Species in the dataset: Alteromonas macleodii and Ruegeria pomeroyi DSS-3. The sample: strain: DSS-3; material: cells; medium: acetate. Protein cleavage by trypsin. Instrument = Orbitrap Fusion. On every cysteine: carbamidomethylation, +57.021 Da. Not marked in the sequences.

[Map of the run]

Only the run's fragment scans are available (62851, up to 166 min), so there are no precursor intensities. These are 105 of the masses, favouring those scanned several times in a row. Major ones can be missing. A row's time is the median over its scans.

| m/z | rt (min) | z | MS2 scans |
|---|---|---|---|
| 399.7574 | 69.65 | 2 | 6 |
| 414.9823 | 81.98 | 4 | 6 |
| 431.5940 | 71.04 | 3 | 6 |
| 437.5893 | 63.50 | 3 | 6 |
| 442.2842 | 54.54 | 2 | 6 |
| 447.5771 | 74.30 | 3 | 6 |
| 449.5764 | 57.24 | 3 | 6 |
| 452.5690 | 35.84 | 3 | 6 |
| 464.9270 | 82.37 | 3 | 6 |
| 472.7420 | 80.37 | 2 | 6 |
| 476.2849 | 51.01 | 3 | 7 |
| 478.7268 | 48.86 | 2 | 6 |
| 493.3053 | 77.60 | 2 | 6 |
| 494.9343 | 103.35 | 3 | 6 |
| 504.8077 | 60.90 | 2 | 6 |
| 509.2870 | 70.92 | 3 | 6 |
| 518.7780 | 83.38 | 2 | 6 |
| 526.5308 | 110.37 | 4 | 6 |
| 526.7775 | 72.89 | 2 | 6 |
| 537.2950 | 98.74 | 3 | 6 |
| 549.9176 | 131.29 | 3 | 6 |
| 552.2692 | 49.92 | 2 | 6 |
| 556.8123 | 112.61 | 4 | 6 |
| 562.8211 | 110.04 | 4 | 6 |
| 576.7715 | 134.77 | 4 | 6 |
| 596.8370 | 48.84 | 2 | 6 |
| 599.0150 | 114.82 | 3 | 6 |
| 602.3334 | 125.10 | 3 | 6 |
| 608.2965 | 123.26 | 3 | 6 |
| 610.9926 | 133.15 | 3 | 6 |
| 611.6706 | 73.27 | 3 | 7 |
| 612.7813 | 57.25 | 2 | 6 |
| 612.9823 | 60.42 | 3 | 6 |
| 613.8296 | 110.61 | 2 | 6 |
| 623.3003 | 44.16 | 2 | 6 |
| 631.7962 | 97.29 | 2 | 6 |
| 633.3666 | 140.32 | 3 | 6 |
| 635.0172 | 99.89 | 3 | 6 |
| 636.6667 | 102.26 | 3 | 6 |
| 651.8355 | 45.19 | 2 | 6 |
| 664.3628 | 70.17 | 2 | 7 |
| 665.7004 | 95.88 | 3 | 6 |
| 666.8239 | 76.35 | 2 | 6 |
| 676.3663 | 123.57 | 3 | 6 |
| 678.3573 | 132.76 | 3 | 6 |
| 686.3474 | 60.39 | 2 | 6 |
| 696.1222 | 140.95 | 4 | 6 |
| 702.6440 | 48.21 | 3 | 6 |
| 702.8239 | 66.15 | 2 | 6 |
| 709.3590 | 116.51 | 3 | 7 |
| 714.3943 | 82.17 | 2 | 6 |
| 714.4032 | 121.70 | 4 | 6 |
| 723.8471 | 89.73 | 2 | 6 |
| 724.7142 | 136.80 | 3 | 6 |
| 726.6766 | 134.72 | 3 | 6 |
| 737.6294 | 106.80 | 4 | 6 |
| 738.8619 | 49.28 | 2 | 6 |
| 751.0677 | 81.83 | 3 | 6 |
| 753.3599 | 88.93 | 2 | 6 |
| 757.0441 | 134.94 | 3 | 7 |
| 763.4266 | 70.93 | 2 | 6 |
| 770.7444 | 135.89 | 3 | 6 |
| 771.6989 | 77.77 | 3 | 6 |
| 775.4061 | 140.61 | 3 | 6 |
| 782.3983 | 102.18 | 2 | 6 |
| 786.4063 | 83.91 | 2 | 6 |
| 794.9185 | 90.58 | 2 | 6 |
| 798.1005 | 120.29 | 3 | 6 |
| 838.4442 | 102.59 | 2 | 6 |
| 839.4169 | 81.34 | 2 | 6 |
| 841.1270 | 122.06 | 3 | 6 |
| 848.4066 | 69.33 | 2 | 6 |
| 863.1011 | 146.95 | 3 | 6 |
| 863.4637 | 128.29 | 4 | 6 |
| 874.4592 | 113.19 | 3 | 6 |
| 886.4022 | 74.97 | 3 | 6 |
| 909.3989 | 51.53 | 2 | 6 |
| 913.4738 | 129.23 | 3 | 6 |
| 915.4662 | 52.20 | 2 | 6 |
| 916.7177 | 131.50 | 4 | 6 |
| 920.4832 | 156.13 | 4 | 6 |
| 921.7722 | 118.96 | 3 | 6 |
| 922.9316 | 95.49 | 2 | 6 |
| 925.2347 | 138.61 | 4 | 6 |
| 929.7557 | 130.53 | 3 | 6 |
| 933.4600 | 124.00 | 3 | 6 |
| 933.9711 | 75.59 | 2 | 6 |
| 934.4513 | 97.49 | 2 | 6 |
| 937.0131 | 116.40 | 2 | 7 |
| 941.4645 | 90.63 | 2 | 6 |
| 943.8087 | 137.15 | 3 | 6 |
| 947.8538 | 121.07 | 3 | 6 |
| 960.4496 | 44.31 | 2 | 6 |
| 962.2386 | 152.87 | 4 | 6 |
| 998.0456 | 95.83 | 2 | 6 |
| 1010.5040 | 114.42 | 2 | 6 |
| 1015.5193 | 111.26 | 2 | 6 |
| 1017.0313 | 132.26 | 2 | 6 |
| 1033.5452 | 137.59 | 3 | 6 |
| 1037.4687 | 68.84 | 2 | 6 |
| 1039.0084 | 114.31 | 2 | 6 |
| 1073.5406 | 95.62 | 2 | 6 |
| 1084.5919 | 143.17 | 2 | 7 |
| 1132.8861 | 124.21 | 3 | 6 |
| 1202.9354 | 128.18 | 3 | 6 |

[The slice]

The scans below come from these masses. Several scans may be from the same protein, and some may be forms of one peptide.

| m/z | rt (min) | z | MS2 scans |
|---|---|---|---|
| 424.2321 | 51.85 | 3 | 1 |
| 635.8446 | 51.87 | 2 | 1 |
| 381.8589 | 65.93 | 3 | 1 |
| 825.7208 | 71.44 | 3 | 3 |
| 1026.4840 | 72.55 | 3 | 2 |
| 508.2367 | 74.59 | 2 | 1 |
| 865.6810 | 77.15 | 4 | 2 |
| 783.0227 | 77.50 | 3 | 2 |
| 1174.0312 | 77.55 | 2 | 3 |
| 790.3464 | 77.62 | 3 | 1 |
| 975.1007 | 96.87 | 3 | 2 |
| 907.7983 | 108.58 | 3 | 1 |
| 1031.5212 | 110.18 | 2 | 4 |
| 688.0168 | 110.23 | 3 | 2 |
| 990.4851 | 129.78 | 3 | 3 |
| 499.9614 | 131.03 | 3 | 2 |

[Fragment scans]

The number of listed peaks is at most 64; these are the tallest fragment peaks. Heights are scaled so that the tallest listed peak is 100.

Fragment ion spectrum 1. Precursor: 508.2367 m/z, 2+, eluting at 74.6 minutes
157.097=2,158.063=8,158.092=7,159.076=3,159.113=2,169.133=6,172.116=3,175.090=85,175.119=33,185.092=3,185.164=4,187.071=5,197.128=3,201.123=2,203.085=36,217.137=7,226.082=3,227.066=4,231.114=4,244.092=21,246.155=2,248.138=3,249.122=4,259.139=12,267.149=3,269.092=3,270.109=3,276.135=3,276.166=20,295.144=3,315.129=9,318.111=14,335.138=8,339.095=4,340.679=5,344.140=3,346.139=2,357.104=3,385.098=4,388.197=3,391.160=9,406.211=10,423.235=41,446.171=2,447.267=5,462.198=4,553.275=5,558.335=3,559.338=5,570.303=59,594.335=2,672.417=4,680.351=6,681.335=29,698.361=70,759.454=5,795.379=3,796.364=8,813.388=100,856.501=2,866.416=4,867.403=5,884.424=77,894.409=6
Possible identities:
  MADQFFTR [very high]
Protein: Carbon monoxide dehydrogenase operon G protein (coxG, Q5LT97)
Matched peaks: 813.388 y6, 175.090 a2, 884.424 y7, 698.361 y5, 570.303 y4, 423.235 y3, 203.085 b2, 175.119 y1, 681.335 y5-NH3, 244.092 internal DQ, 276.166 y2, 318.111 b3, 259.139 y2-NH3, 406.211 y3-NH3, 315.129 internal ADQ, 391.160 internal DQF, 796.364 y6-NH3, 158.092 y1-NH3, 680.351 y5-H2O, 187.071 internal AD, 867.403 y7-NH3, 340.679 y5-H2O²⁺, 553.275 y4-NH3, 231.114 internal FT-H2O, 866.416 y7-H2O, 249.122 internal FT, 462.198 internal ADQF, 267.149 internal FF-CO, 795.379 y6-H2O, 295.144 internal FF, 159.076 internal AD-CO, 276.135 internal QF, 248.138 internal QF-CO, 446.171 b4

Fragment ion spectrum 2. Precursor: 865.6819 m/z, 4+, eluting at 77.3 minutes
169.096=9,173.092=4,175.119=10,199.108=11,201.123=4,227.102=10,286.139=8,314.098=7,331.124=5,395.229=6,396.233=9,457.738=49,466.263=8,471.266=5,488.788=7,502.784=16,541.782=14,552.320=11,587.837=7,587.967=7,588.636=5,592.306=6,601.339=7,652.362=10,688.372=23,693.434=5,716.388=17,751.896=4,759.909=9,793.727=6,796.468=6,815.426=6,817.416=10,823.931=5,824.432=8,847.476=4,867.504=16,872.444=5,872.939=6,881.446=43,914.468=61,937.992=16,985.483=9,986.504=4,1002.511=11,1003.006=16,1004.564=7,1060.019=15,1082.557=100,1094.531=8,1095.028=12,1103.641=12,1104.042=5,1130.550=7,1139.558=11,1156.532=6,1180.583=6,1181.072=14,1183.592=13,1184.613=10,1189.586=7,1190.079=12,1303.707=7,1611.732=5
Possible identities:
  LLREQGVAHVAEQSQDLEDSATPAPESGGNVVR [very high]
Protein: Transcriptional regulator, MerR family (SPO2496, Q5LQJ3)
Matched peaks: 1082.557 y11, 914.468 y9, 457.738 y9²⁺, 881.446 b16²⁺, 688.372 y7, 716.388 b13²⁺, 502.784 b9²⁺, 867.504 b8, 937.992 b17²⁺, 1003.006 b18²⁺ iso1, 1060.019 b19²⁺, 1181.072 b22-NH3²⁺, 541.782 y11²⁺, 1183.592 y12, 1095.028 b20-NH3²⁺, 1190.079 b22²⁺ iso1, 1103.641 b10, 552.320 b10²⁺, 199.108 internal TP, 1002.511 b18²⁺, 227.102 internal PE, 652.362 b12²⁺, 817.416 y8, 175.119 y1, 759.909 b14²⁺, 169.096 internal PA, 824.432 b15²⁺ iso1, 1094.531 b20-H2O²⁺, 587.837 b11²⁺, 587.967 b16³⁺, 1004.564 b9, 1130.550 b21-NH3²⁺, 601.339 y6, 1303.707 b12, 1189.586 b22²⁺, 1180.583 b22-H2O²⁺, 592.306 y12²⁺, 796.468 b7, 872.939 b16-NH3²⁺, 815.426 b15-NH3²⁺, 823.931 b15²⁺, 331.124 internal SQD, 872.444 b16-H2O²⁺, 173.092 internal AT

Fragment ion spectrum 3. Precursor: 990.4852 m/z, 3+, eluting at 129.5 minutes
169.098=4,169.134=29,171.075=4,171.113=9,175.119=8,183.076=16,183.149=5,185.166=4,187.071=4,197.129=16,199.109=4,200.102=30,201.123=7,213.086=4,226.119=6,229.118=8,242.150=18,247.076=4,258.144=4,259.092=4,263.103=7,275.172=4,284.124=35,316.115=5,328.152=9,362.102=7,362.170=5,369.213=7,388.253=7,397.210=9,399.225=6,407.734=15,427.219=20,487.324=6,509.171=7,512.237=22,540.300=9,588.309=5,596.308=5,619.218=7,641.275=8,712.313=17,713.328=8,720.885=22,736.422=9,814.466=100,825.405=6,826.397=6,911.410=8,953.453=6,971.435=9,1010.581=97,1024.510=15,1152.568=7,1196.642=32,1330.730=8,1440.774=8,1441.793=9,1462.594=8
Possible identities:
  AQPADIDEALQFDMDLGEPVPTEVLQK [high]
Protein: Transcriptional regulator, MerR family (SPO2496, Q5LQJ3)
Matched peaks: 814.466 y7, 1010.581 y9, 284.124 internal PAD, 1196.642 y11, 200.102 b2, 169.134 internal PV-CO, 512.237 internal PADID, 427.219 internal VPTE, 242.150 internal LQ, 197.129 internal PV, 183.076 b2-NH3, 1024.510 b10, 407.734 y7²⁺, 171.113 internal LG, 328.152 internal PTE, 540.300 internal PTEVL, 397.210 internal PADI, 911.410 b9, 229.118 internal DI, 641.275 internal PADIDE, 362.102 internal DMD, 509.171 internal FDMD, 201.123 internal DI-CO, 1152.568 b11, 263.103 internal FD, 388.253 y3, 487.324 y4, 226.119 internal QP, 399.225 y7-NH3²⁺, 596.308 b6, 316.115 internal DEA, 199.109 internal PT, 258.144 y2-NH3, 275.172 y2, 247.076 internal DM, 169.098 internal PA, 187.071 internal AD

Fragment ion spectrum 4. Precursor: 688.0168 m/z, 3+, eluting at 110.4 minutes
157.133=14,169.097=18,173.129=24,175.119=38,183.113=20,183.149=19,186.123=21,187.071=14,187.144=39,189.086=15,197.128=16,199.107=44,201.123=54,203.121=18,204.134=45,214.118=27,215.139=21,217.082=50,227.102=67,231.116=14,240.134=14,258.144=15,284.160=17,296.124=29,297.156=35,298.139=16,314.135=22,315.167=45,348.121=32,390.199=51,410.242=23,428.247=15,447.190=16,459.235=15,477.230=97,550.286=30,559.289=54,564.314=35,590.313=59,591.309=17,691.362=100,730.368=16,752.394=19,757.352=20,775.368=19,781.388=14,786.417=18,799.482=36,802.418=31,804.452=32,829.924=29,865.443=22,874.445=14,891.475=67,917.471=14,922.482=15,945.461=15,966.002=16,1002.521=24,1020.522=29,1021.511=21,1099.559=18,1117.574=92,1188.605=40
Possible identities:
  GGVTLSEMVAPESLTLSGEGK [very high]
Protein: Carbon monoxide dehydrogenase operon G protein (coxG, Q5LT97)
Matched peaks: 691.362 y7, 477.230 y5, 1117.574 y11, 891.475 y9, 227.102 internal PE, 590.313 y6, 559.289 y11²⁺, 201.123 internal VT, 390.199 y4, 217.082 internal SE, 315.167 b4, 204.134 y2, 199.107 internal PE-CO, 1188.605 y12, 187.144 internal TL-CO, 297.156 b4-H2O, 804.452 y8, 348.121 internal SEM, 550.286 y11-H2O²⁺, 296.124 internal PES-H2O, 1020.522 y10, 214.118 b3, 1002.521 y10-H2O, 173.129 internal VT-CO, 410.242 b5-H2O, 865.443 y17-H2O²⁺, 314.135 internal PES, 186.123 a3, 215.139 internal TL, 183.113 internal VT-H2O, 757.352 b8-H2O, 775.368 b8, 1099.559 y11-H2O, 169.097 internal AP, 203.121 internal MV-CO, 447.190 internal SEMV, 298.139 internal APE, 197.128 internal TL-H2O, 189.086 internal SE-CO, 428.247 b5, 258.144 internal GVT, 945.461 b10, 231.116 internal MV, 240.134 internal GVT-H2O, 917.471 a10, 187.071 internal GE, 874.445 b9

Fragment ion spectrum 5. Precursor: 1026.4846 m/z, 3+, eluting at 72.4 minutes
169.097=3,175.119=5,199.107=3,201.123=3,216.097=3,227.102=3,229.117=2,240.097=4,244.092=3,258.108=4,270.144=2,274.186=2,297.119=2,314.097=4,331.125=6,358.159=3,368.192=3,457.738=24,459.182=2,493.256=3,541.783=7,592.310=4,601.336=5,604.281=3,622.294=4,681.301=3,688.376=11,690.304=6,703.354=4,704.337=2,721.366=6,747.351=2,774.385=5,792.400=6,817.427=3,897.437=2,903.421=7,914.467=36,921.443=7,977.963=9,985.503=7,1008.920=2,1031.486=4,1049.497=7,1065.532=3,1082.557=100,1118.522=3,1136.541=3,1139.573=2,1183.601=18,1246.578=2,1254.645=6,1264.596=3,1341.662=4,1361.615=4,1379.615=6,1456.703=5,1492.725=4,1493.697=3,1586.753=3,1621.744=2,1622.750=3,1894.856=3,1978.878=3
Compared with scan 2, this peptide measures about 382.27 Da lighter. Recurring here: that scan's y7, y8, y9, y9²⁺, y11, y11²⁺, y12 and y12²⁺. Moved by the same mass, divided by the ion's charge: scan 2's b9 to 622.294 (b6 here), b10 to 721.366 (b7 here), b12 to 921.443 (b9 here), b16²⁺ to 690.304 (b13²⁺ here).
Possible identities:
  EQGVAHVAEQSQDLEDSATPAPESGGNVVR [very high]
Protein: Transcriptional regulator, MerR family (SPO2496, Q5LQJ3)
Matched peaks: 1082.557 y11, 914.467 y9, 457.738 y9²⁺, 1183.601 y12, 688.376 y7, 541.783 y11²⁺, 921.443 b9, 985.503 y10, 903.421 b9-H2O, 1049.497 b10, 721.366 b7, 792.400 b8, 1254.645 y13, 690.304 b13²⁺, 331.125 internal SQD, 1379.615 b13, 175.119 y1, 601.336 y6, 774.385 b8-H2O, 1456.703 y15, 1361.615 b13-H2O, 1492.725 b14, 1031.486 b10-H2O, 592.310 y12²⁺, 1341.662 y14, 258.108 b2, 240.097 b2-H2O, 622.294 b6, 703.354 b7-H2O, 817.427 y8, 227.102 internal PE, 199.107 internal TP, 169.097 internal PA, 1065.532 y11-NH3, 1264.596 b12, 1118.522 b11-H2O, 493.256 y10²⁺, 1622.750 b15 iso1, 358.159 internal DLE, 1136.541 b11, 604.281 b6-H2O, 681.301 b13-H2O²⁺, 244.092 internal QD, 201.123 internal DL-CO, 216.097 internal QS, 1894.856 b18, 1978.878 b19-NH3, 1621.744 b15, 297.119 b3-H2O, 274.186 y2, 1246.578 b12-H2O, 459.182 internal QSQD, 229.117 internal DL, 897.437 y9-NH3, 270.144 internal ATP, 704.337 b7-NH3

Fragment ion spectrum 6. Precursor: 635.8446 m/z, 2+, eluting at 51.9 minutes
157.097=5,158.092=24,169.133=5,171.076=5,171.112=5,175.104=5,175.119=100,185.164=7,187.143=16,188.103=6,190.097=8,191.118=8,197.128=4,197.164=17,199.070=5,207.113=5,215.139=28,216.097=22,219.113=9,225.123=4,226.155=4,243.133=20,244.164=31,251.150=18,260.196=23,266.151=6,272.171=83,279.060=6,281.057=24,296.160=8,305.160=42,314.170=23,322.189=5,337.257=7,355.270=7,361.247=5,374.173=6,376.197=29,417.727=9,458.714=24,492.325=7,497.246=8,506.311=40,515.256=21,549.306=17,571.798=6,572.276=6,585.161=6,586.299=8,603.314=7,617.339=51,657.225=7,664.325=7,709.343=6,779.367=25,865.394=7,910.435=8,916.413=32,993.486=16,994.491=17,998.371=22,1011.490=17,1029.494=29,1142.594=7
Possible identities:
  KLLHDDGMTIK [very high]
Protein: Transcriptional regulator, MerR family (SPO2496, Q5LQJ3)
Matched peaks: 916.413 y8, 1029.494 y9, 779.367 y7, 458.714 y8²⁺, 260.196 y2, 515.256 y9²⁺, 1011.490 b9, 994.491 b9-H2O iso1, 549.306 y5, 993.486 b9-H2O, 910.435 b8, 497.246 b9-H2O²⁺, 492.325 b4, 664.325 y6, 1142.594 y10, 337.257 b3-H2O, 355.270 b3, 266.151 y5-H2O²⁺, 571.798 y10²⁺, 361.247 y3

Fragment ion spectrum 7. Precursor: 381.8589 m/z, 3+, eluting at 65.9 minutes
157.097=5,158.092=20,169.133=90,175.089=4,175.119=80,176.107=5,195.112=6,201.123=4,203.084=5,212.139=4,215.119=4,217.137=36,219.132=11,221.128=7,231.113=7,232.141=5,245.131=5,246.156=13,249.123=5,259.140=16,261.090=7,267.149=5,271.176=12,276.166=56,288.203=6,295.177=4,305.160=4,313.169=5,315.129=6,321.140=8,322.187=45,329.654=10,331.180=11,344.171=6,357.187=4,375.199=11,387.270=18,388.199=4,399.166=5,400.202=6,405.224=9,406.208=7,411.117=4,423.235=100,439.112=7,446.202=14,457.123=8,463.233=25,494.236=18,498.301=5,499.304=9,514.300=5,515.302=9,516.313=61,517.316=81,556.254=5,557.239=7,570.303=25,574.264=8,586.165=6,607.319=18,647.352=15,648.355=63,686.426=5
Compared with scan 1, the neutral mass is about 128.10 Da heavier. Shared peaks include scan 1's y1, y2, y3 and y4. Shifted by that mass: scan 1's b2 to 331.180 (b3 here), b3 to 446.202 (b4 here), b4 to 574.264 (b5 here).
Possible identities:
  KMADQFFTR [very high]
Protein: Carbon monoxide dehydrogenase operon G protein (coxG, Q5LT97)
Matched peaks: 423.235 y3, 175.119 y1, 276.166 y2, 570.303 y4, 158.092 y1-NH3, 259.140 y2-NH3, 446.202 b4, 331.180 b3, 405.224 y3-H2O, 574.264 b5, 557.239 b5-NH3, 406.208 y3-NH3, 315.129 internal ADQ, 556.254 b5-H2O, 313.169 b3-H2O

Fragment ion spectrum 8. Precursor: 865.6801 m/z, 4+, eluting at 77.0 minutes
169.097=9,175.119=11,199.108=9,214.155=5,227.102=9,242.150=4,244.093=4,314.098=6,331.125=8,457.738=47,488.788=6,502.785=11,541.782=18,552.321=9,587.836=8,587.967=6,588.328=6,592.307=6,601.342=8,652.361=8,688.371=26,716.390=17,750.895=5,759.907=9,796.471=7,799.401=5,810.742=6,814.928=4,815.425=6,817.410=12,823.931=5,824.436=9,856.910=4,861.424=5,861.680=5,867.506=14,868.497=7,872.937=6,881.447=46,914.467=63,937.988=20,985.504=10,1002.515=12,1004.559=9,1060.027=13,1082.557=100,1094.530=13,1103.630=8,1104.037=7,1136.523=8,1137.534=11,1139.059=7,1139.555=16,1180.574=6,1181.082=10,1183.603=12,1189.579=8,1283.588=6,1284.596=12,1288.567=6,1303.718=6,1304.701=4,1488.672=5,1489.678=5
Same precursor as scan 2 and at about the same time. Shared peaks include that scan's y7, y8, y9, y9²⁺, y11, y11²⁺, y12 and y12²⁺.
Possible identities:
  LLREQGVAHVAEQSQDLEDSATPAPESGGNVVR [very high]
Protein: Transcriptional regulator, MerR family (SPO2496, Q5LQJ3)
Matched peaks: 1082.557 y11, 914.467 y9, 457.738 y9²⁺, 881.447 b16²⁺, 688.371 y7, 937.988 b17²⁺, 541.782 y11²⁺, 716.390 b13²⁺, 1139.555 b21²⁺ iso1, 867.506 b8, 1060.027 b19²⁺, 1094.530 b20-H2O²⁺, 1183.603 y12, 1002.515 b18²⁺, 817.410 y8, 502.785 b9²⁺, 175.119 y1, 1181.082 b22-NH3²⁺, 985.504 y10, 199.108 internal TP, 552.321 b10²⁺, 227.102 internal PE, 759.907 b14²⁺, 824.436 b15²⁺ iso1, 1004.559 b9, 169.097 internal PA, 652.361 b12²⁺, 331.125 internal SQD, 1103.630 b10, 601.342 y6, 587.836 b11²⁺, 1189.579 b22²⁺, 796.471 b7, 1139.059 b21²⁺, 592.307 y12²⁺, 1180.574 b22-H2O²⁺, 1303.718 b12, 587.967 b16³⁺, 815.425 b15-NH3²⁺, 872.937 b16-NH3²⁺, 750.895 b14-H2O²⁺, 799.401 y8-H2O, 823.931 b15²⁺, 861.424 precursor-NH3⁴⁺, 861.680 precursor-NH3⁴⁺ iso1, 244.093 internal QD, 814.928 b15-H2O²⁺

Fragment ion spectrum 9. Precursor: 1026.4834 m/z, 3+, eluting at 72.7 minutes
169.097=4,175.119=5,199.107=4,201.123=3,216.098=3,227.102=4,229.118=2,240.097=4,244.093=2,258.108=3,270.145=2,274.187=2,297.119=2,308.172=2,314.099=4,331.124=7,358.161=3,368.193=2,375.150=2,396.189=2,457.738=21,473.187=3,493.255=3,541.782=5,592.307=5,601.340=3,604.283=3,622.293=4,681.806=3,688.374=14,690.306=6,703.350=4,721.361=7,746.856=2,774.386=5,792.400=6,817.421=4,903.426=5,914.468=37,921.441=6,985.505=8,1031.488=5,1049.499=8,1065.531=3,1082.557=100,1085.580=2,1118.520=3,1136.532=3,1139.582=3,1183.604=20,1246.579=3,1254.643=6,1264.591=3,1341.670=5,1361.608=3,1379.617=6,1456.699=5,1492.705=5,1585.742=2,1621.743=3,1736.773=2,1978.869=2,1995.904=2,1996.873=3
The same precursor as scan 5 and at about the same time. Recurring here: that scan's y10²⁺, y11, y11²⁺, y12, y12²⁺, y13, y14 and y15.
Possible identities:
  EQGVAHVAEQSQDLEDSATPAPESGGNVVR [very high]
Protein: Transcriptional regulator, MerR family (SPO2496, Q5LQJ3)
Matched peaks: 1082.557 y11, 914.468 y9, 457.738 y9²⁺, 1183.604 y12, 688.374 y7, 985.505 y10, 1049.499 b10, 331.124 internal SQD, 721.361 b7, 792.400 b8, 1254.643 y13, 921.441 b9, 1379.617 b13, 690.306 b13²⁺, 1031.488 b10-H2O, 592.307 y12²⁺, 903.426 b9-H2O, 541.782 y11²⁺, 1456.699 y15, 1341.670 y14, 175.119 y1, 1492.705 b14, 774.386 b8-H2O, 622.293 b6, 169.097 internal PA, 199.107 internal TP, 227.102 internal PE, 240.097 b2-H2O, 817.421 y8, 703.350 b7-H2O, 1264.591 b12, 601.340 y6, 1621.743 b15, 216.098 internal QS, 258.108 b2, 1361.608 b13-H2O, 604.283 b6-H2O, 1065.531 y11-NH3, 358.161 internal DLE, 201.123 internal DL-CO, 493.255 y10²⁺, 1118.520 b11-H2O, 1246.579 b12-H2O, 473.187 internal DLED, 1136.532 b11, 229.118 internal DL, 1585.742 y16, 1995.904 b19, 1736.773 b16, 270.145 internal ATP, 244.093 internal QD, 375.150 internal DSAT, 1978.869 b19-NH3, 274.187 y2, 297.119 b3-H2O, 746.856 b14²⁺, 308.172 internal VAH, 396.189 b4-H2O

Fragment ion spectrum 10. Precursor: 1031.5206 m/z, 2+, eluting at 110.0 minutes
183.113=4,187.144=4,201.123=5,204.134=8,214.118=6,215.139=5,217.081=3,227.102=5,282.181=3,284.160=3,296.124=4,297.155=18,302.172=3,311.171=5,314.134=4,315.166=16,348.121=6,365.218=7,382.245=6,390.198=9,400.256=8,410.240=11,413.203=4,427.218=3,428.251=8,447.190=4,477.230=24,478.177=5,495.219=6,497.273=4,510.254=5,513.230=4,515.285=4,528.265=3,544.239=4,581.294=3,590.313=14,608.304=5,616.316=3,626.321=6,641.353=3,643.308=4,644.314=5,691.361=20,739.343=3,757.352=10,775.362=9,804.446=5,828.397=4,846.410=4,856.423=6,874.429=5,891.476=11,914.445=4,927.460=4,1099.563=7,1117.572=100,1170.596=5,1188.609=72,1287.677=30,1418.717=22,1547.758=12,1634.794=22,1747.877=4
Same neutral mass as scan 4, at another charge and at about the same time. Recurring here: that scan's y4, y5, y6, y7, y8, y9, y11 and y12.
Possible identities:
  GGVTLSEMVAPESLTLSGEGK [very high]
Protein: Carbon monoxide dehydrogenase operon G protein (coxG, Q5LT97)
Matched peaks: 1117.572 y11, 1188.609 y12, 1287.677 y13, 477.230 y5, 1634.794 y16, 1418.717 y14, 691.361 y7, 297.155 b4-H2O, 315.166 b4, 590.313 y6, 1547.758 y15, 410.240 b5-H2O, 891.476 y9, 757.352 b8-H2O, 390.198 y4, 775.362 b8, 204.134 y2, 428.251 b5, 400.256 a5, 1099.563 y11-H2O, 856.423 b9-H2O, 214.118 b3, 348.121 internal SEM, 201.123 internal VT, 1170.596 y12-H2O, 804.446 y8, 215.139 internal TL, 227.102 internal PE, 874.429 b9, 497.273 b6-H2O, 314.134 internal PES, 187.144 internal TL-CO, 183.113 internal VT-H2O, 447.190 internal SEMV, 515.285 b6, 927.460 b10-H2O, 1747.877 y17, 296.124 internal PES-H2O, 641.353 internal PESLTL, 217.081 internal SE, 528.265 internal PESLT, 302.172 internal TLS, 427.218 internal PESL, 284.160 internal TLS-H2O

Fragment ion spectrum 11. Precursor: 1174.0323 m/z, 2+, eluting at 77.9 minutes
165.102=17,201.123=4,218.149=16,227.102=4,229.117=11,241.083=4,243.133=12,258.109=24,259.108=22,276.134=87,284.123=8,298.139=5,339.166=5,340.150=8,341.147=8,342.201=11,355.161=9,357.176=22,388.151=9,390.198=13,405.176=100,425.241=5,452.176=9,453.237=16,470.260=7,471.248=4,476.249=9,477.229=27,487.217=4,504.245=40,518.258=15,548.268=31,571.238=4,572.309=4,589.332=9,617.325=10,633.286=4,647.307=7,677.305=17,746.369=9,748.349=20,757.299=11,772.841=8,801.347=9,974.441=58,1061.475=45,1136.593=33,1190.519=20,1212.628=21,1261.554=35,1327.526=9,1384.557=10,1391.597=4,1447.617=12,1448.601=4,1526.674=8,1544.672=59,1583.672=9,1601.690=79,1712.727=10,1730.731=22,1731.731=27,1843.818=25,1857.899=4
Possible identities:
  FQEVLEGPGEAESPEAEASGDAK [very high]
Protein: Carbon monoxide dehydrogenase operon G protein (coxG, Q5LT97)
Matched peaks: 405.176 b3, 276.134 b2, 1601.690 y17, 1544.672 y16, 974.441 y10, 1061.475 y11, 504.245 b4, 1261.554 y13, 548.268 y6, 1731.731 y18 iso1, 477.229 y5, 1843.818 y19, 258.109 internal QE, 1730.731 y18, 357.176 internal QEV, 259.108 b2-NH3, 1190.519 y12, 748.349 y8, 677.305 y7, 218.149 y2, 390.198 y4, 243.133 internal LE, 1447.617 y15, 342.201 internal EVL, 229.117 internal EV, 1712.727 y18-H2O, 617.325 b5, 388.151 b3-NH3, 589.332 a5, 476.249 a4, 746.369 b6, 355.161 internal PGEA, 1583.672 y17-H2O, 801.347 y17²⁺, 284.123 internal EGP, 772.841 y16²⁺, 341.147 internal EGPG, 470.260 internal QEVL, 339.166 internal QEV-H2O, 298.139 internal PEA, 471.248 internal EVLE, 227.102 internal PE, 487.217 b4-NH3, 571.238 internal PGEAES, 201.123 y2-NH3

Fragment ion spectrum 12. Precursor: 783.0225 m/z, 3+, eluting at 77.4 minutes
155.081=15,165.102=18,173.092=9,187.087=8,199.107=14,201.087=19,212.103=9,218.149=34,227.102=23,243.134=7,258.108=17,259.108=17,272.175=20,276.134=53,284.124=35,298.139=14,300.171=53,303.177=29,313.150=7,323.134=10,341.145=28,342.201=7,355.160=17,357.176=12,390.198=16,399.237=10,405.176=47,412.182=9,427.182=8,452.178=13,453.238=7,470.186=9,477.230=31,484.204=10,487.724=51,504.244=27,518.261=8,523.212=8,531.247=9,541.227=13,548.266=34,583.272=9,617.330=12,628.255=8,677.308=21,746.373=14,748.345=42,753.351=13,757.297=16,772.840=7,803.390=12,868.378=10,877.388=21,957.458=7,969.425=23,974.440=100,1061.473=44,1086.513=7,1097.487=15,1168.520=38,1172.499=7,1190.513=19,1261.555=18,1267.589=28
Same neutral mass as scan 11, at another charge and at about the same time. Shared peaks include that scan's y6, y7, y8, y10, y11, y12, y13 and y16²⁺.
Possible identities:
  FQEVLEGPGEAESPEAEASGDAK [very high]
Protein: Carbon monoxide dehydrogenase operon G protein (coxG, Q5LT97)
Matched peaks: 974.440 y10, 276.134 b2, 487.724 y10²⁺, 405.176 b3, 1061.473 y11, 748.345 y8, 284.124 internal EGP, 548.266 y6, 218.149 y2, 477.230 y5, 341.145 internal EGPG, 504.244 b4, 227.102 internal PE, 877.388 y9, 677.308 y7, 1190.513 y12, 201.087 internal EA, 1261.555 y13, 355.160 internal PGEA, 258.108 internal QE, 259.108 b2-NH3, 390.198 y4, 155.081 internal GP, 199.107 internal PE-CO, 298.139 internal PEA, 746.373 b6, 357.176 internal QEV, 803.390 b7, 617.330 b5, 484.204 internal PGEAE, 173.092 internal EA-CO, 212.103 internal GPG, 427.182 internal PEAE, 187.087 y4-NH3²⁺, 243.134 internal LE, 1172.499 y12-H2O, 957.458 b9, 772.840 y16²⁺, 342.201 internal EVL, 1086.513 b10
Further peaks fit a co-eluting peptide: LWVAQTDYTADQR, charge 2, m/z 783.88; its peaks: 300.171 b2, 303.177 y2, 399.237 b3, 753.351 y6, 868.378 y7, 969.425 y8, 1097.487 y9, 1168.520 y10, 1267.589 y11

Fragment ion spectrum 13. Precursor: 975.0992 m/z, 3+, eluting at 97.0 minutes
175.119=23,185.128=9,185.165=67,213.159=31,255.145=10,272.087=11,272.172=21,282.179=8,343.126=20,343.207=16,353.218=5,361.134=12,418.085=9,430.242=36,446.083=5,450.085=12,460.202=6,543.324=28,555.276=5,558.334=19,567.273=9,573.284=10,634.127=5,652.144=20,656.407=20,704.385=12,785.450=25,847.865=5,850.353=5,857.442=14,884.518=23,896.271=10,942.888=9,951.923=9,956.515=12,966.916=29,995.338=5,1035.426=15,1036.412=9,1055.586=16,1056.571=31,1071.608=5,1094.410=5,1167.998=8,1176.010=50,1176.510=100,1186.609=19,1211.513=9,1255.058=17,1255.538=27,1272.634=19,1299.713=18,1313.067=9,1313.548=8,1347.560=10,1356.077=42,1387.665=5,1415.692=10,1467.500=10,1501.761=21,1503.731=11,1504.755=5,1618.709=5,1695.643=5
Possible identities:
  IVSDSAPALADEDDDDSEGDVEILSAPR with a sodium ion in place of a proton (+21.982 Da) (unlocalised) [high]
Protein: Transcriptional regulator, MerR family (SPO2496, Q5LQJ3)
Matched peaks: 1176.510 y22²⁺ iso1, 185.165 a2, 1176.010 y22²⁺, 1356.077 y26²⁺, 430.242 y4, 1056.571 y10, 213.159 b2, 543.324 y5, 785.450 y7, 175.119 y1, 884.518 y8, 272.172 y2, 656.407 y6, 1272.634 y12, 1255.058 y24²⁺, 343.207 y3, 1035.426 y19²⁺, 361.134 internal SDSA, 255.145 y2-NH3, 573.284 b6, 1347.560 y26-NH3²⁺, 185.128 internal AL, 1211.513 y23²⁺, 282.179 b3-H2O, 353.218 internal APAL, 555.276 b6-H2O, 1387.665 y13

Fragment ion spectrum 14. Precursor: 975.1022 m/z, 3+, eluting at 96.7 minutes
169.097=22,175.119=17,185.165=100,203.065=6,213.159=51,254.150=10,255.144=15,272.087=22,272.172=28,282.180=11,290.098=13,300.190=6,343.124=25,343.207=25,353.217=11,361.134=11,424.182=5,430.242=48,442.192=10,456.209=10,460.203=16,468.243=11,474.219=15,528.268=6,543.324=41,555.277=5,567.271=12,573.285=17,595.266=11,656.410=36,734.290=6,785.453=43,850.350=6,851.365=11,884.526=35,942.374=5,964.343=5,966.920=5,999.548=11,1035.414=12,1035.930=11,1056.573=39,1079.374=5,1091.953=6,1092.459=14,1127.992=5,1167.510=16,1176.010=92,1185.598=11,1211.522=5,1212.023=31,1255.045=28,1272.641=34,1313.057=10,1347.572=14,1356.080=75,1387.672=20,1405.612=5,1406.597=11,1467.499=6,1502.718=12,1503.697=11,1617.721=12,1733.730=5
The same precursor as scan 13 and at about the same time. Shared peaks include that scan's y10, y12, y13, y19²⁺, y22²⁺, y23²⁺, y24²⁺ and y26²⁺.
Possible identities:
  IVSDSAPALADEDDDDSEGDVEILSAPR with a sodium ion in place of a proton (+21.982 Da); the site is not settled [high]
Protein: Transcriptional regulator, MerR family (SPO2496, Q5LQJ3)
Matched peaks: 185.165 a2, 1176.010 y22²⁺, 1356.080 y26²⁺, 213.159 b2, 430.242 y4, 785.453 y7, 543.324 y5, 1056.573 y10, 656.410 y6, 884.526 y8, 1272.641 y12, 272.172 y2, 1255.045 y24²⁺, 343.207 y3, 169.097 internal AP, 272.087 internal SDS-H2O, 1387.672 y13, 175.119 y1, 573.285 b6, 1167.510 y22-NH3²⁺, 255.144 y2-NH3, 1092.459 y20²⁺ iso1, 1347.572 y26-NH3²⁺, 290.098 internal SDS, 1502.718 y14, 1035.414 y19²⁺, 1617.721 y15, 1185.598 y11, 468.243 internal PALAD, 282.180 b3-H2O, 361.134 internal SDSA, 353.217 internal APAL, 999.548 y9, 300.190 b3, 1091.953 y20²⁺, 203.065 internal SD, 555.277 b6-H2O, 1211.522 y23²⁺, 1405.612 y27²⁺

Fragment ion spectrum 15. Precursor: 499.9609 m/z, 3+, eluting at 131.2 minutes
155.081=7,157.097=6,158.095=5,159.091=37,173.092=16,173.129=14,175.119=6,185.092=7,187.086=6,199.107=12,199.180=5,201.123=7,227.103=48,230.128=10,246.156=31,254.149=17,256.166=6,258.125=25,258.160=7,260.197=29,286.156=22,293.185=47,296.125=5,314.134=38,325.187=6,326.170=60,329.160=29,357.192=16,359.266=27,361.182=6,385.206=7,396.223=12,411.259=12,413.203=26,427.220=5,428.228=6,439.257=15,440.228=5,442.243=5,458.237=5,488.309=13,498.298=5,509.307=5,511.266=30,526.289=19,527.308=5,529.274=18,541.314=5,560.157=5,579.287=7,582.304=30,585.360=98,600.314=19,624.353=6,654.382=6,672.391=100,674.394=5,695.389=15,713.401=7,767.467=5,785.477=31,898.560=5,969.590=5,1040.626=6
Possible identities:
  ATVWAALLSPEVLK [very high]
Protein: Carbon monoxide dehydrogenase operon G protein (coxG, Q5LT97)
Matched peaks: 672.391 y6, 585.360 y5, 326.170 internal PEV, 227.103 internal PE, 293.185 y5²⁺, 314.134 internal SPE, 159.091 imm. W, 785.477 y7, 511.266 b5-H2O, 582.304 b6-H2O, 260.197 y2, 329.160 internal WAA, 359.266 y3, 413.203 internal SPEV, 258.125 internal WA, 286.156 internal VW, 600.314 b6, 529.274 b5, 254.149 b3-H2O, 357.192 internal VWA, 173.092 b2, 695.389 b7-H2O, 439.257 internal PEVL, 173.129 internal TV-CO, 488.309 y4, 199.107 internal PE-CO, 411.259 internal LLSP, 230.128 internal WA-CO, 201.123 internal TV, 258.160 internal VW-CO, 713.401 b7, 185.092 internal SP, 155.081 b2-H2O, 428.228 internal VWAA, 654.382 y6-H2O, 157.097 internal SP-CO, 1040.626 y10, 256.166 internal AAL, 296.125 internal SPE-H2O, 767.467 y7-H2O, 969.590 y9, 442.243 internal WAAL, 898.560 y8, 458.237 b4, 427.220 internal LSPE, 440.228 b4-H2O

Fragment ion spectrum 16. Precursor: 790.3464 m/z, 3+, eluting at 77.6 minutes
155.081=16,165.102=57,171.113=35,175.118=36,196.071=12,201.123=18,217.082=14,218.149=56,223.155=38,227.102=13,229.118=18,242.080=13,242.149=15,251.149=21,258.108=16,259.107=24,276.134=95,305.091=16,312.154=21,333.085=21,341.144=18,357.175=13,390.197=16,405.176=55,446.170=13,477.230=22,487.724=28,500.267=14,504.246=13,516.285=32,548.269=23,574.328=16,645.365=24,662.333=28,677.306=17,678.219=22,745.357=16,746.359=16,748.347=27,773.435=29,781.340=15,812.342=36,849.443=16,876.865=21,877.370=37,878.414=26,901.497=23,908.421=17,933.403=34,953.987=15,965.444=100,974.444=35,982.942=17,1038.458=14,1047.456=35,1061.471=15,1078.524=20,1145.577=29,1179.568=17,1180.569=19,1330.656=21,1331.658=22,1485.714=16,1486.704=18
Relative to scan 11, this peptide measures about 21.97 Da heavier. Recurring here: scan 11's y2, y4, y5, y6, y7, y8, y10 and y11. Moved by the same mass, divided by the ion's charge: scan 11's y17²⁺ to 812.342.
Possible identities:
  FQEVLEGPGEAESPEAEASGDAK plus a sodium ion in place of a proton (+21.982 Da), site not determined [high]
Protein: Carbon monoxide dehydrogenase operon G protein (coxG, Q5LT97)
Matched peaks: 276.134 b2, 218.149 y2, 405.176 b3, 877.370 y18²⁺ iso1, 812.342 y17²⁺, 1047.456 y21²⁺, 974.444 y10, 933.403 y19²⁺, 487.724 y10²⁺, 748.347 y8, 259.107 b2-NH3, 548.269 y6, 477.230 y5, 876.865 y18²⁺, 341.144 internal EGPG, 201.123 y2-NH3, 982.942 y20²⁺, 677.306 y7, 390.197 y4, 1061.471 y11, 1038.458 y21-H2O²⁺, 357.175 internal QEV, 504.246 b4

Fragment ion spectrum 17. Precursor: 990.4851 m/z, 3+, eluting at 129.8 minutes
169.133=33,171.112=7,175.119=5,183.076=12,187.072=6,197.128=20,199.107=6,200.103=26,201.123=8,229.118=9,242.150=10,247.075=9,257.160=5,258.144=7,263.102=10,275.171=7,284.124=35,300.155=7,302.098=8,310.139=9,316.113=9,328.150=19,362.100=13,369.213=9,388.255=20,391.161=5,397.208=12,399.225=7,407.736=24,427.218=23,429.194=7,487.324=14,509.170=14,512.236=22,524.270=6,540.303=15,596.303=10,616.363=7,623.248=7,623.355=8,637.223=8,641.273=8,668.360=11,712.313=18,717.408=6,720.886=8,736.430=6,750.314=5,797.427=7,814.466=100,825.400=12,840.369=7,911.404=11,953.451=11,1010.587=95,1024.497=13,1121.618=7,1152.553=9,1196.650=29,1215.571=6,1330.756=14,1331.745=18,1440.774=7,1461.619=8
Same precursor as scan 3 and at about the same time. Recurring here: scan 3's b11, y2, y3, y4, y7, y7²⁺, y9 and y11.
Possible identities:
  AQPADIDEALQFDMDLGEPVPTEVLQK [very high]
Protein: Transcriptional regulator, MerR family (SPO2496, Q5LQJ3)
Matched peaks: 814.466 y7, 1010.587 y9, 284.124 internal PAD, 169.133 internal PV-CO, 1196.650 y11, 200.103 b2, 407.736 y7²⁺, 427.218 internal VPTE, 512.236 internal PADID, 197.128 internal PV, 388.255 y3, 328.150 internal PTE, 540.303 internal PTEVL, 509.170 internal FDMD, 487.324 y4, 1024.497 b10, 362.100 internal DMD, 397.208 internal PADI, 183.076 b2-NH3, 911.404 b9, 668.360 internal PTEVLQ, 596.303 b6, 242.150 internal LQ, 263.102 internal FD, 1152.553 b11, 247.075 internal DM, 310.139 internal PTE-H2O, 229.118 internal DI, 316.113 internal DEA, 641.273 internal PADIDE, 201.123 internal DI-CO, 399.225 y7-NH3²⁺, 300.155 internal ADI, 616.363 y5, 429.194 internal IDEA, 258.144 y2-NH3, 275.171 y2, 171.112 internal LG, 1121.618 y10-H2O, 840.369 b8, 187.072 internal AD, 524.270 internal PVPTE, 717.408 y6, 199.107 internal PT, 391.161 internal QFD, 257.160 y2-H2O

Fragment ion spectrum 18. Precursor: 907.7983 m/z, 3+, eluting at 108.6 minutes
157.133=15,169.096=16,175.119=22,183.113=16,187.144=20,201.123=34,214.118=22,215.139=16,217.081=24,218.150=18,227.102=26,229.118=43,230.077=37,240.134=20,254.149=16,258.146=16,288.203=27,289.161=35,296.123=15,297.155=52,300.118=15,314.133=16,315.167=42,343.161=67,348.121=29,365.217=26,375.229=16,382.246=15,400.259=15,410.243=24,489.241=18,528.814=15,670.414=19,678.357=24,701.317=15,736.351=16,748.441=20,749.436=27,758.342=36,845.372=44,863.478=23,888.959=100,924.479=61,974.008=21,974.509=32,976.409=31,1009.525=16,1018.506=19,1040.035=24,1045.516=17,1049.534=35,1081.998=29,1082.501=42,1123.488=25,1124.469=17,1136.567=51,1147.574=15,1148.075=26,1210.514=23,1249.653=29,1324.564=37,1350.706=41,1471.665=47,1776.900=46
Against scan 4, this peptide measures about 659.34 Da heavier. Recurring here: scan 4's b3 and b4. Moved by the same mass: that scan's y2 to 863.478 (y10 here), y4 to 1049.534 (y12 here), y5 to 1136.567 (y13 here), y6 to 1249.653 (y14 here), y7 to 1350.706 (y15 here).
Possible identities:
  GGVTLSEMVAPESLTLSGEGKGGAAGFAK [very high]
Protein: Carbon monoxide dehydrogenase operon G protein (coxG, Q5LT97)
Matched peaks: 888.959 y19²⁺, 924.479 y20²⁺, 297.155 b4-H2O, 1136.567 y13, 1776.900 y19, 315.167 b4, 1350.706 y15, 1049.534 y12, 201.123 y2-NH3, 974.509 y11-H2O, 348.121 internal SEM, 1249.653 y14, 365.217 y3, 1148.075 y24²⁺ iso1, 410.243 b5-H2O, 678.357 y8, 863.478 y10, 214.118 b3, 974.008 y21²⁺, 240.134 internal GVT-H2O, 218.150 y2, 314.133 internal PES, 258.146 internal GVT, 183.113 y3²⁺, 296.123 internal PES-H2O, 1147.574 y24²⁺

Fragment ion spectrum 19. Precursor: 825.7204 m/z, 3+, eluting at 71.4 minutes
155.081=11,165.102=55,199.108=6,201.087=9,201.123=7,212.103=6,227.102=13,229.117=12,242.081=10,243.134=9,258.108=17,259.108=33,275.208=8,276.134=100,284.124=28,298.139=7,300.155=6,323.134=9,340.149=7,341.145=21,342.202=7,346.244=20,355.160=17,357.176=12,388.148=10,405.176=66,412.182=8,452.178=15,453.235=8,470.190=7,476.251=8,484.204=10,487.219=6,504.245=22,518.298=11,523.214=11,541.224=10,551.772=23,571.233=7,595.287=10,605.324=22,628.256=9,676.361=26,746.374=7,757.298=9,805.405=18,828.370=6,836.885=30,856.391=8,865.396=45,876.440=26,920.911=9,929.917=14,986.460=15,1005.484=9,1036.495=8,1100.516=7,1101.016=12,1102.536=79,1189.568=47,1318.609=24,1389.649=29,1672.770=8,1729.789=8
Compared with scan 11, the neutral mass is about 128.09 Da heavier. The peaks in common include that scan's b2, b3, b4 and b6. Shifted by that mass: scan 11's y2 to 346.244 (y3 here), y5 to 605.324 (y6 here), y6 to 676.361 (y7 here), y7 to 805.405 (y8 here), y8 to 876.440 (y9 here).
Possible identities:
  FQEVLEGPGEAESPEAEASGDAKK [very high]
Protein: Carbon monoxide dehydrogenase operon G protein (coxG, Q5LT97)
Matched peaks: 276.134 b2, 1102.536 y11, 405.176 b3, 1189.568 y12, 865.396 y18²⁺, 259.108 b2-NH3, 836.885 y17²⁺, 1389.649 y14, 284.124 internal EGP, 876.440 y9, 676.361 y7, 1318.609 y13, 551.772 y11²⁺, 605.324 y6, 504.245 b4, 341.145 internal EGPG, 346.244 y3, 805.405 y8, 258.108 internal QE, 355.160 internal PGEA, 986.460 y20²⁺, 929.917 y19²⁺, 227.102 internal PE, 357.176 internal QEV, 1101.016 y22²⁺ iso1, 229.117 internal EV, 155.081 internal GP, 484.204 internal PGEAE, 595.287 y12²⁺, 388.148 b3-NH3, 1005.484 y10, 243.134 internal LE, 920.911 y19-H2O²⁺, 201.087 internal EA, 476.251 a4, 275.208 y2, 856.391 y18-H2O²⁺, 1672.770 y17, 1729.789 y18, 298.139 internal PEA, 571.233 internal PGEAES, 746.374 b6, 201.123 internal EV-CO, 342.202 internal EVL, 1100.516 y22²⁺, 199.108 internal PE-CO, 300.155 internal LEG, 828.370 y17-NH3²⁺, 487.219 b4-NH3, 212.103 internal GPG

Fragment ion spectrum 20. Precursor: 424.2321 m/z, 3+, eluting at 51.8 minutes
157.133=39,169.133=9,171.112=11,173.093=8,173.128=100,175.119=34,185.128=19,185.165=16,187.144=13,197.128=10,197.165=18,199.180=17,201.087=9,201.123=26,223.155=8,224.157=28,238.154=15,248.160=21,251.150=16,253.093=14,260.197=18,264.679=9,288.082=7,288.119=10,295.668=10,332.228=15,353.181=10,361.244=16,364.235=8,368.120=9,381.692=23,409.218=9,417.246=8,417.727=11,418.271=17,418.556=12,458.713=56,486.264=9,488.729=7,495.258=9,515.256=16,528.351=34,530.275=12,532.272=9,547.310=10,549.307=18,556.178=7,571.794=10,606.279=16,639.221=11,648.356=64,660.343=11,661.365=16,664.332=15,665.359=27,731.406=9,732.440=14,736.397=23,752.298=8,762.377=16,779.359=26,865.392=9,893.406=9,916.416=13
Same neutral mass as scan 6, at another charge and at about the same time. Shared peaks include scan 6's y3, y5, y6, y7, y8, y8²⁺, y9²⁺ and y10²⁺.
Possible identities:
  KLLHDDGMTIK [very high]
Protein: Transcriptional regulator, MerR family (SPO2496, Q5LQJ3)
Matched peaks: 458.713 y8²⁺, 779.359 y7, 381.692 b7-NH3²⁺, 260.197 y2, 549.307 y5, 762.377 b7-NH3, 361.244 y3, 515.256 y9²⁺, 238.154 b4-NH3²⁺, 664.332 y6, 916.416 y8, 418.556 precursor-NH3³⁺, 353.181 b6-NH3²⁺, 571.794 y10²⁺, 295.668 b5-NH3²⁺, 169.133 b3-H2O²⁺, 532.272 y5-NH3, 368.120 internal HDD, 364.235 internal LLH, 288.082 internal DDG

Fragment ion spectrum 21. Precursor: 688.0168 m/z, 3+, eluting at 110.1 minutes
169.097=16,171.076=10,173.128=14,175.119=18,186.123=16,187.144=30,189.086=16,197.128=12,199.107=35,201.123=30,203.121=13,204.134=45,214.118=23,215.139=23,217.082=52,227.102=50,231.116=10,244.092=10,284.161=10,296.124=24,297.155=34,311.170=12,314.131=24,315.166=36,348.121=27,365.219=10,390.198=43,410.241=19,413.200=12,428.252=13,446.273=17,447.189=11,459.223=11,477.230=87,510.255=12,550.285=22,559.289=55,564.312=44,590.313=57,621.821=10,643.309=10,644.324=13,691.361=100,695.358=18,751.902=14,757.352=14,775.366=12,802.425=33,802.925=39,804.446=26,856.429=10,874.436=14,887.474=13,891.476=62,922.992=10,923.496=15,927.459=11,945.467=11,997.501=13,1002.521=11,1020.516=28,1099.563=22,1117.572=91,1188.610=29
Same precursor as scan 4 and at about the same time. The peaks in common include scan 4's y6, y7, y8, y9, y10, y11, y11²⁺ and y12.
Possible identities:
  GGVTLSEMVAPESLTLSGEGK [very high]
Protein: Carbon monoxide dehydrogenase operon G protein (coxG, Q5LT97)
Matched peaks: 691.361 y7, 1117.572 y11, 477.230 y5, 891.476 y9, 590.313 y6, 559.289 y11²⁺, 217.082 internal SE, 227.102 internal PE, 204.134 y2, 390.198 y4, 315.166 b4, 199.107 internal PE-CO, 297.155 b4-H2O, 201.123 internal VT, 187.144 internal TL-CO, 1188.610 y12, 1020.516 y10, 348.121 internal SEM, 804.446 y8, 214.118 b3, 215.139 internal TL, 550.285 y11-H2O²⁺, 1099.563 y11-H2O, 410.241 b5-H2O, 186.123 a3, 189.086 internal SE-CO, 169.097 internal AP, 173.128 internal VT-CO, 874.436 b9, 757.352 b8-H2O, 203.121 internal MV-CO, 428.252 b5, 644.324 b7, 775.366 b8, 197.128 internal TL-H2O, 927.459 b10-H2O, 945.467 b10, 459.223 y5-H2O, 447.189 internal SEMV, 856.429 b9-H2O, 244.092 internal GEG, 231.116 internal MV

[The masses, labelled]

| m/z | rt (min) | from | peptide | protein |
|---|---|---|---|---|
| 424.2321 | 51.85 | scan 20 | KLLHDDGMTIK | Transcriptional regulator, MerR family (Q5LQJ3) |
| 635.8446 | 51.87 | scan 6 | KLLHDDGMTIK | Transcriptional regulator, MerR family (Q5LQJ3) |
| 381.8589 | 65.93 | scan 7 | KMADQFFTR | coxG |
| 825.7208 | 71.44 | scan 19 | FQEVLEGPGEAESPEAEASGDAKK | coxG |
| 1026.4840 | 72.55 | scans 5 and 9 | EQGVAHVAEQSQDLEDSATPAPESGGNVVR | Transcriptional regulator, MerR family (Q5LQJ3) |
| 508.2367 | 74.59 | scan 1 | MADQFFTR | coxG |
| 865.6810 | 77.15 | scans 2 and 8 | LLREQGVAHVAEQSQDLEDSATPAPESGGNVVR | Transcriptional regulator, MerR family (Q5LQJ3) |
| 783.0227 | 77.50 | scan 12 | FQEVLEGPGEAESPEAEASGDAK | coxG |
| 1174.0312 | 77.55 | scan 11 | FQEVLEGPGEAESPEAEASGDAK | coxG |
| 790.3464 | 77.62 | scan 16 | FQEVLEGPGEAESPEAEASGDAK, carrying a sodium ion in place of a proton (+21.982 Da) at an undetermined site | coxG |
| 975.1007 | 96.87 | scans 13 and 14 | IVSDSAPALADEDDDDSEGDVEILSAPR and a sodium ion in place of a proton (+21.982 Da), position not fixed by the fragments | Transcriptional regulator, MerR family (Q5LQJ3) |
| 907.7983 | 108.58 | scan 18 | GGVTLSEMVAPESLTLSGEGKGGAAGFAK | coxG |
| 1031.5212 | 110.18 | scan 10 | GGVTLSEMVAPESLTLSGEGK | coxG |
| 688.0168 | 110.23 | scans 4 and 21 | GGVTLSEMVAPESLTLSGEGK | coxG |
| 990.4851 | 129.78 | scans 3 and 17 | AQPADIDEALQFDMDLGEPVPTEVLQK | Transcriptional regulator, MerR family (Q5LQJ3) |
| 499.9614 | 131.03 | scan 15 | ATVWAALLSPEVLK | coxG |

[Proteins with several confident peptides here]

- Scans 1, 4, 7, 10, 11, 12, 15, 16, 18, 19 and 21: 7 peptides of Carbon monoxide dehydrogenase operon G protein (coxG, Q5LT97). These scans cover residues 14-27, 61-89 and 132-164 of its 174 residues.
- Scans 2, 3, 5, 6, 8, 9, 13, 14, 17 and 20: 5 peptides of Transcriptional regulator, MerR family (SPO2496, Q5LQJ3). These scans cover residues 60-70, 75-107 and 110-164 of its 243 residues.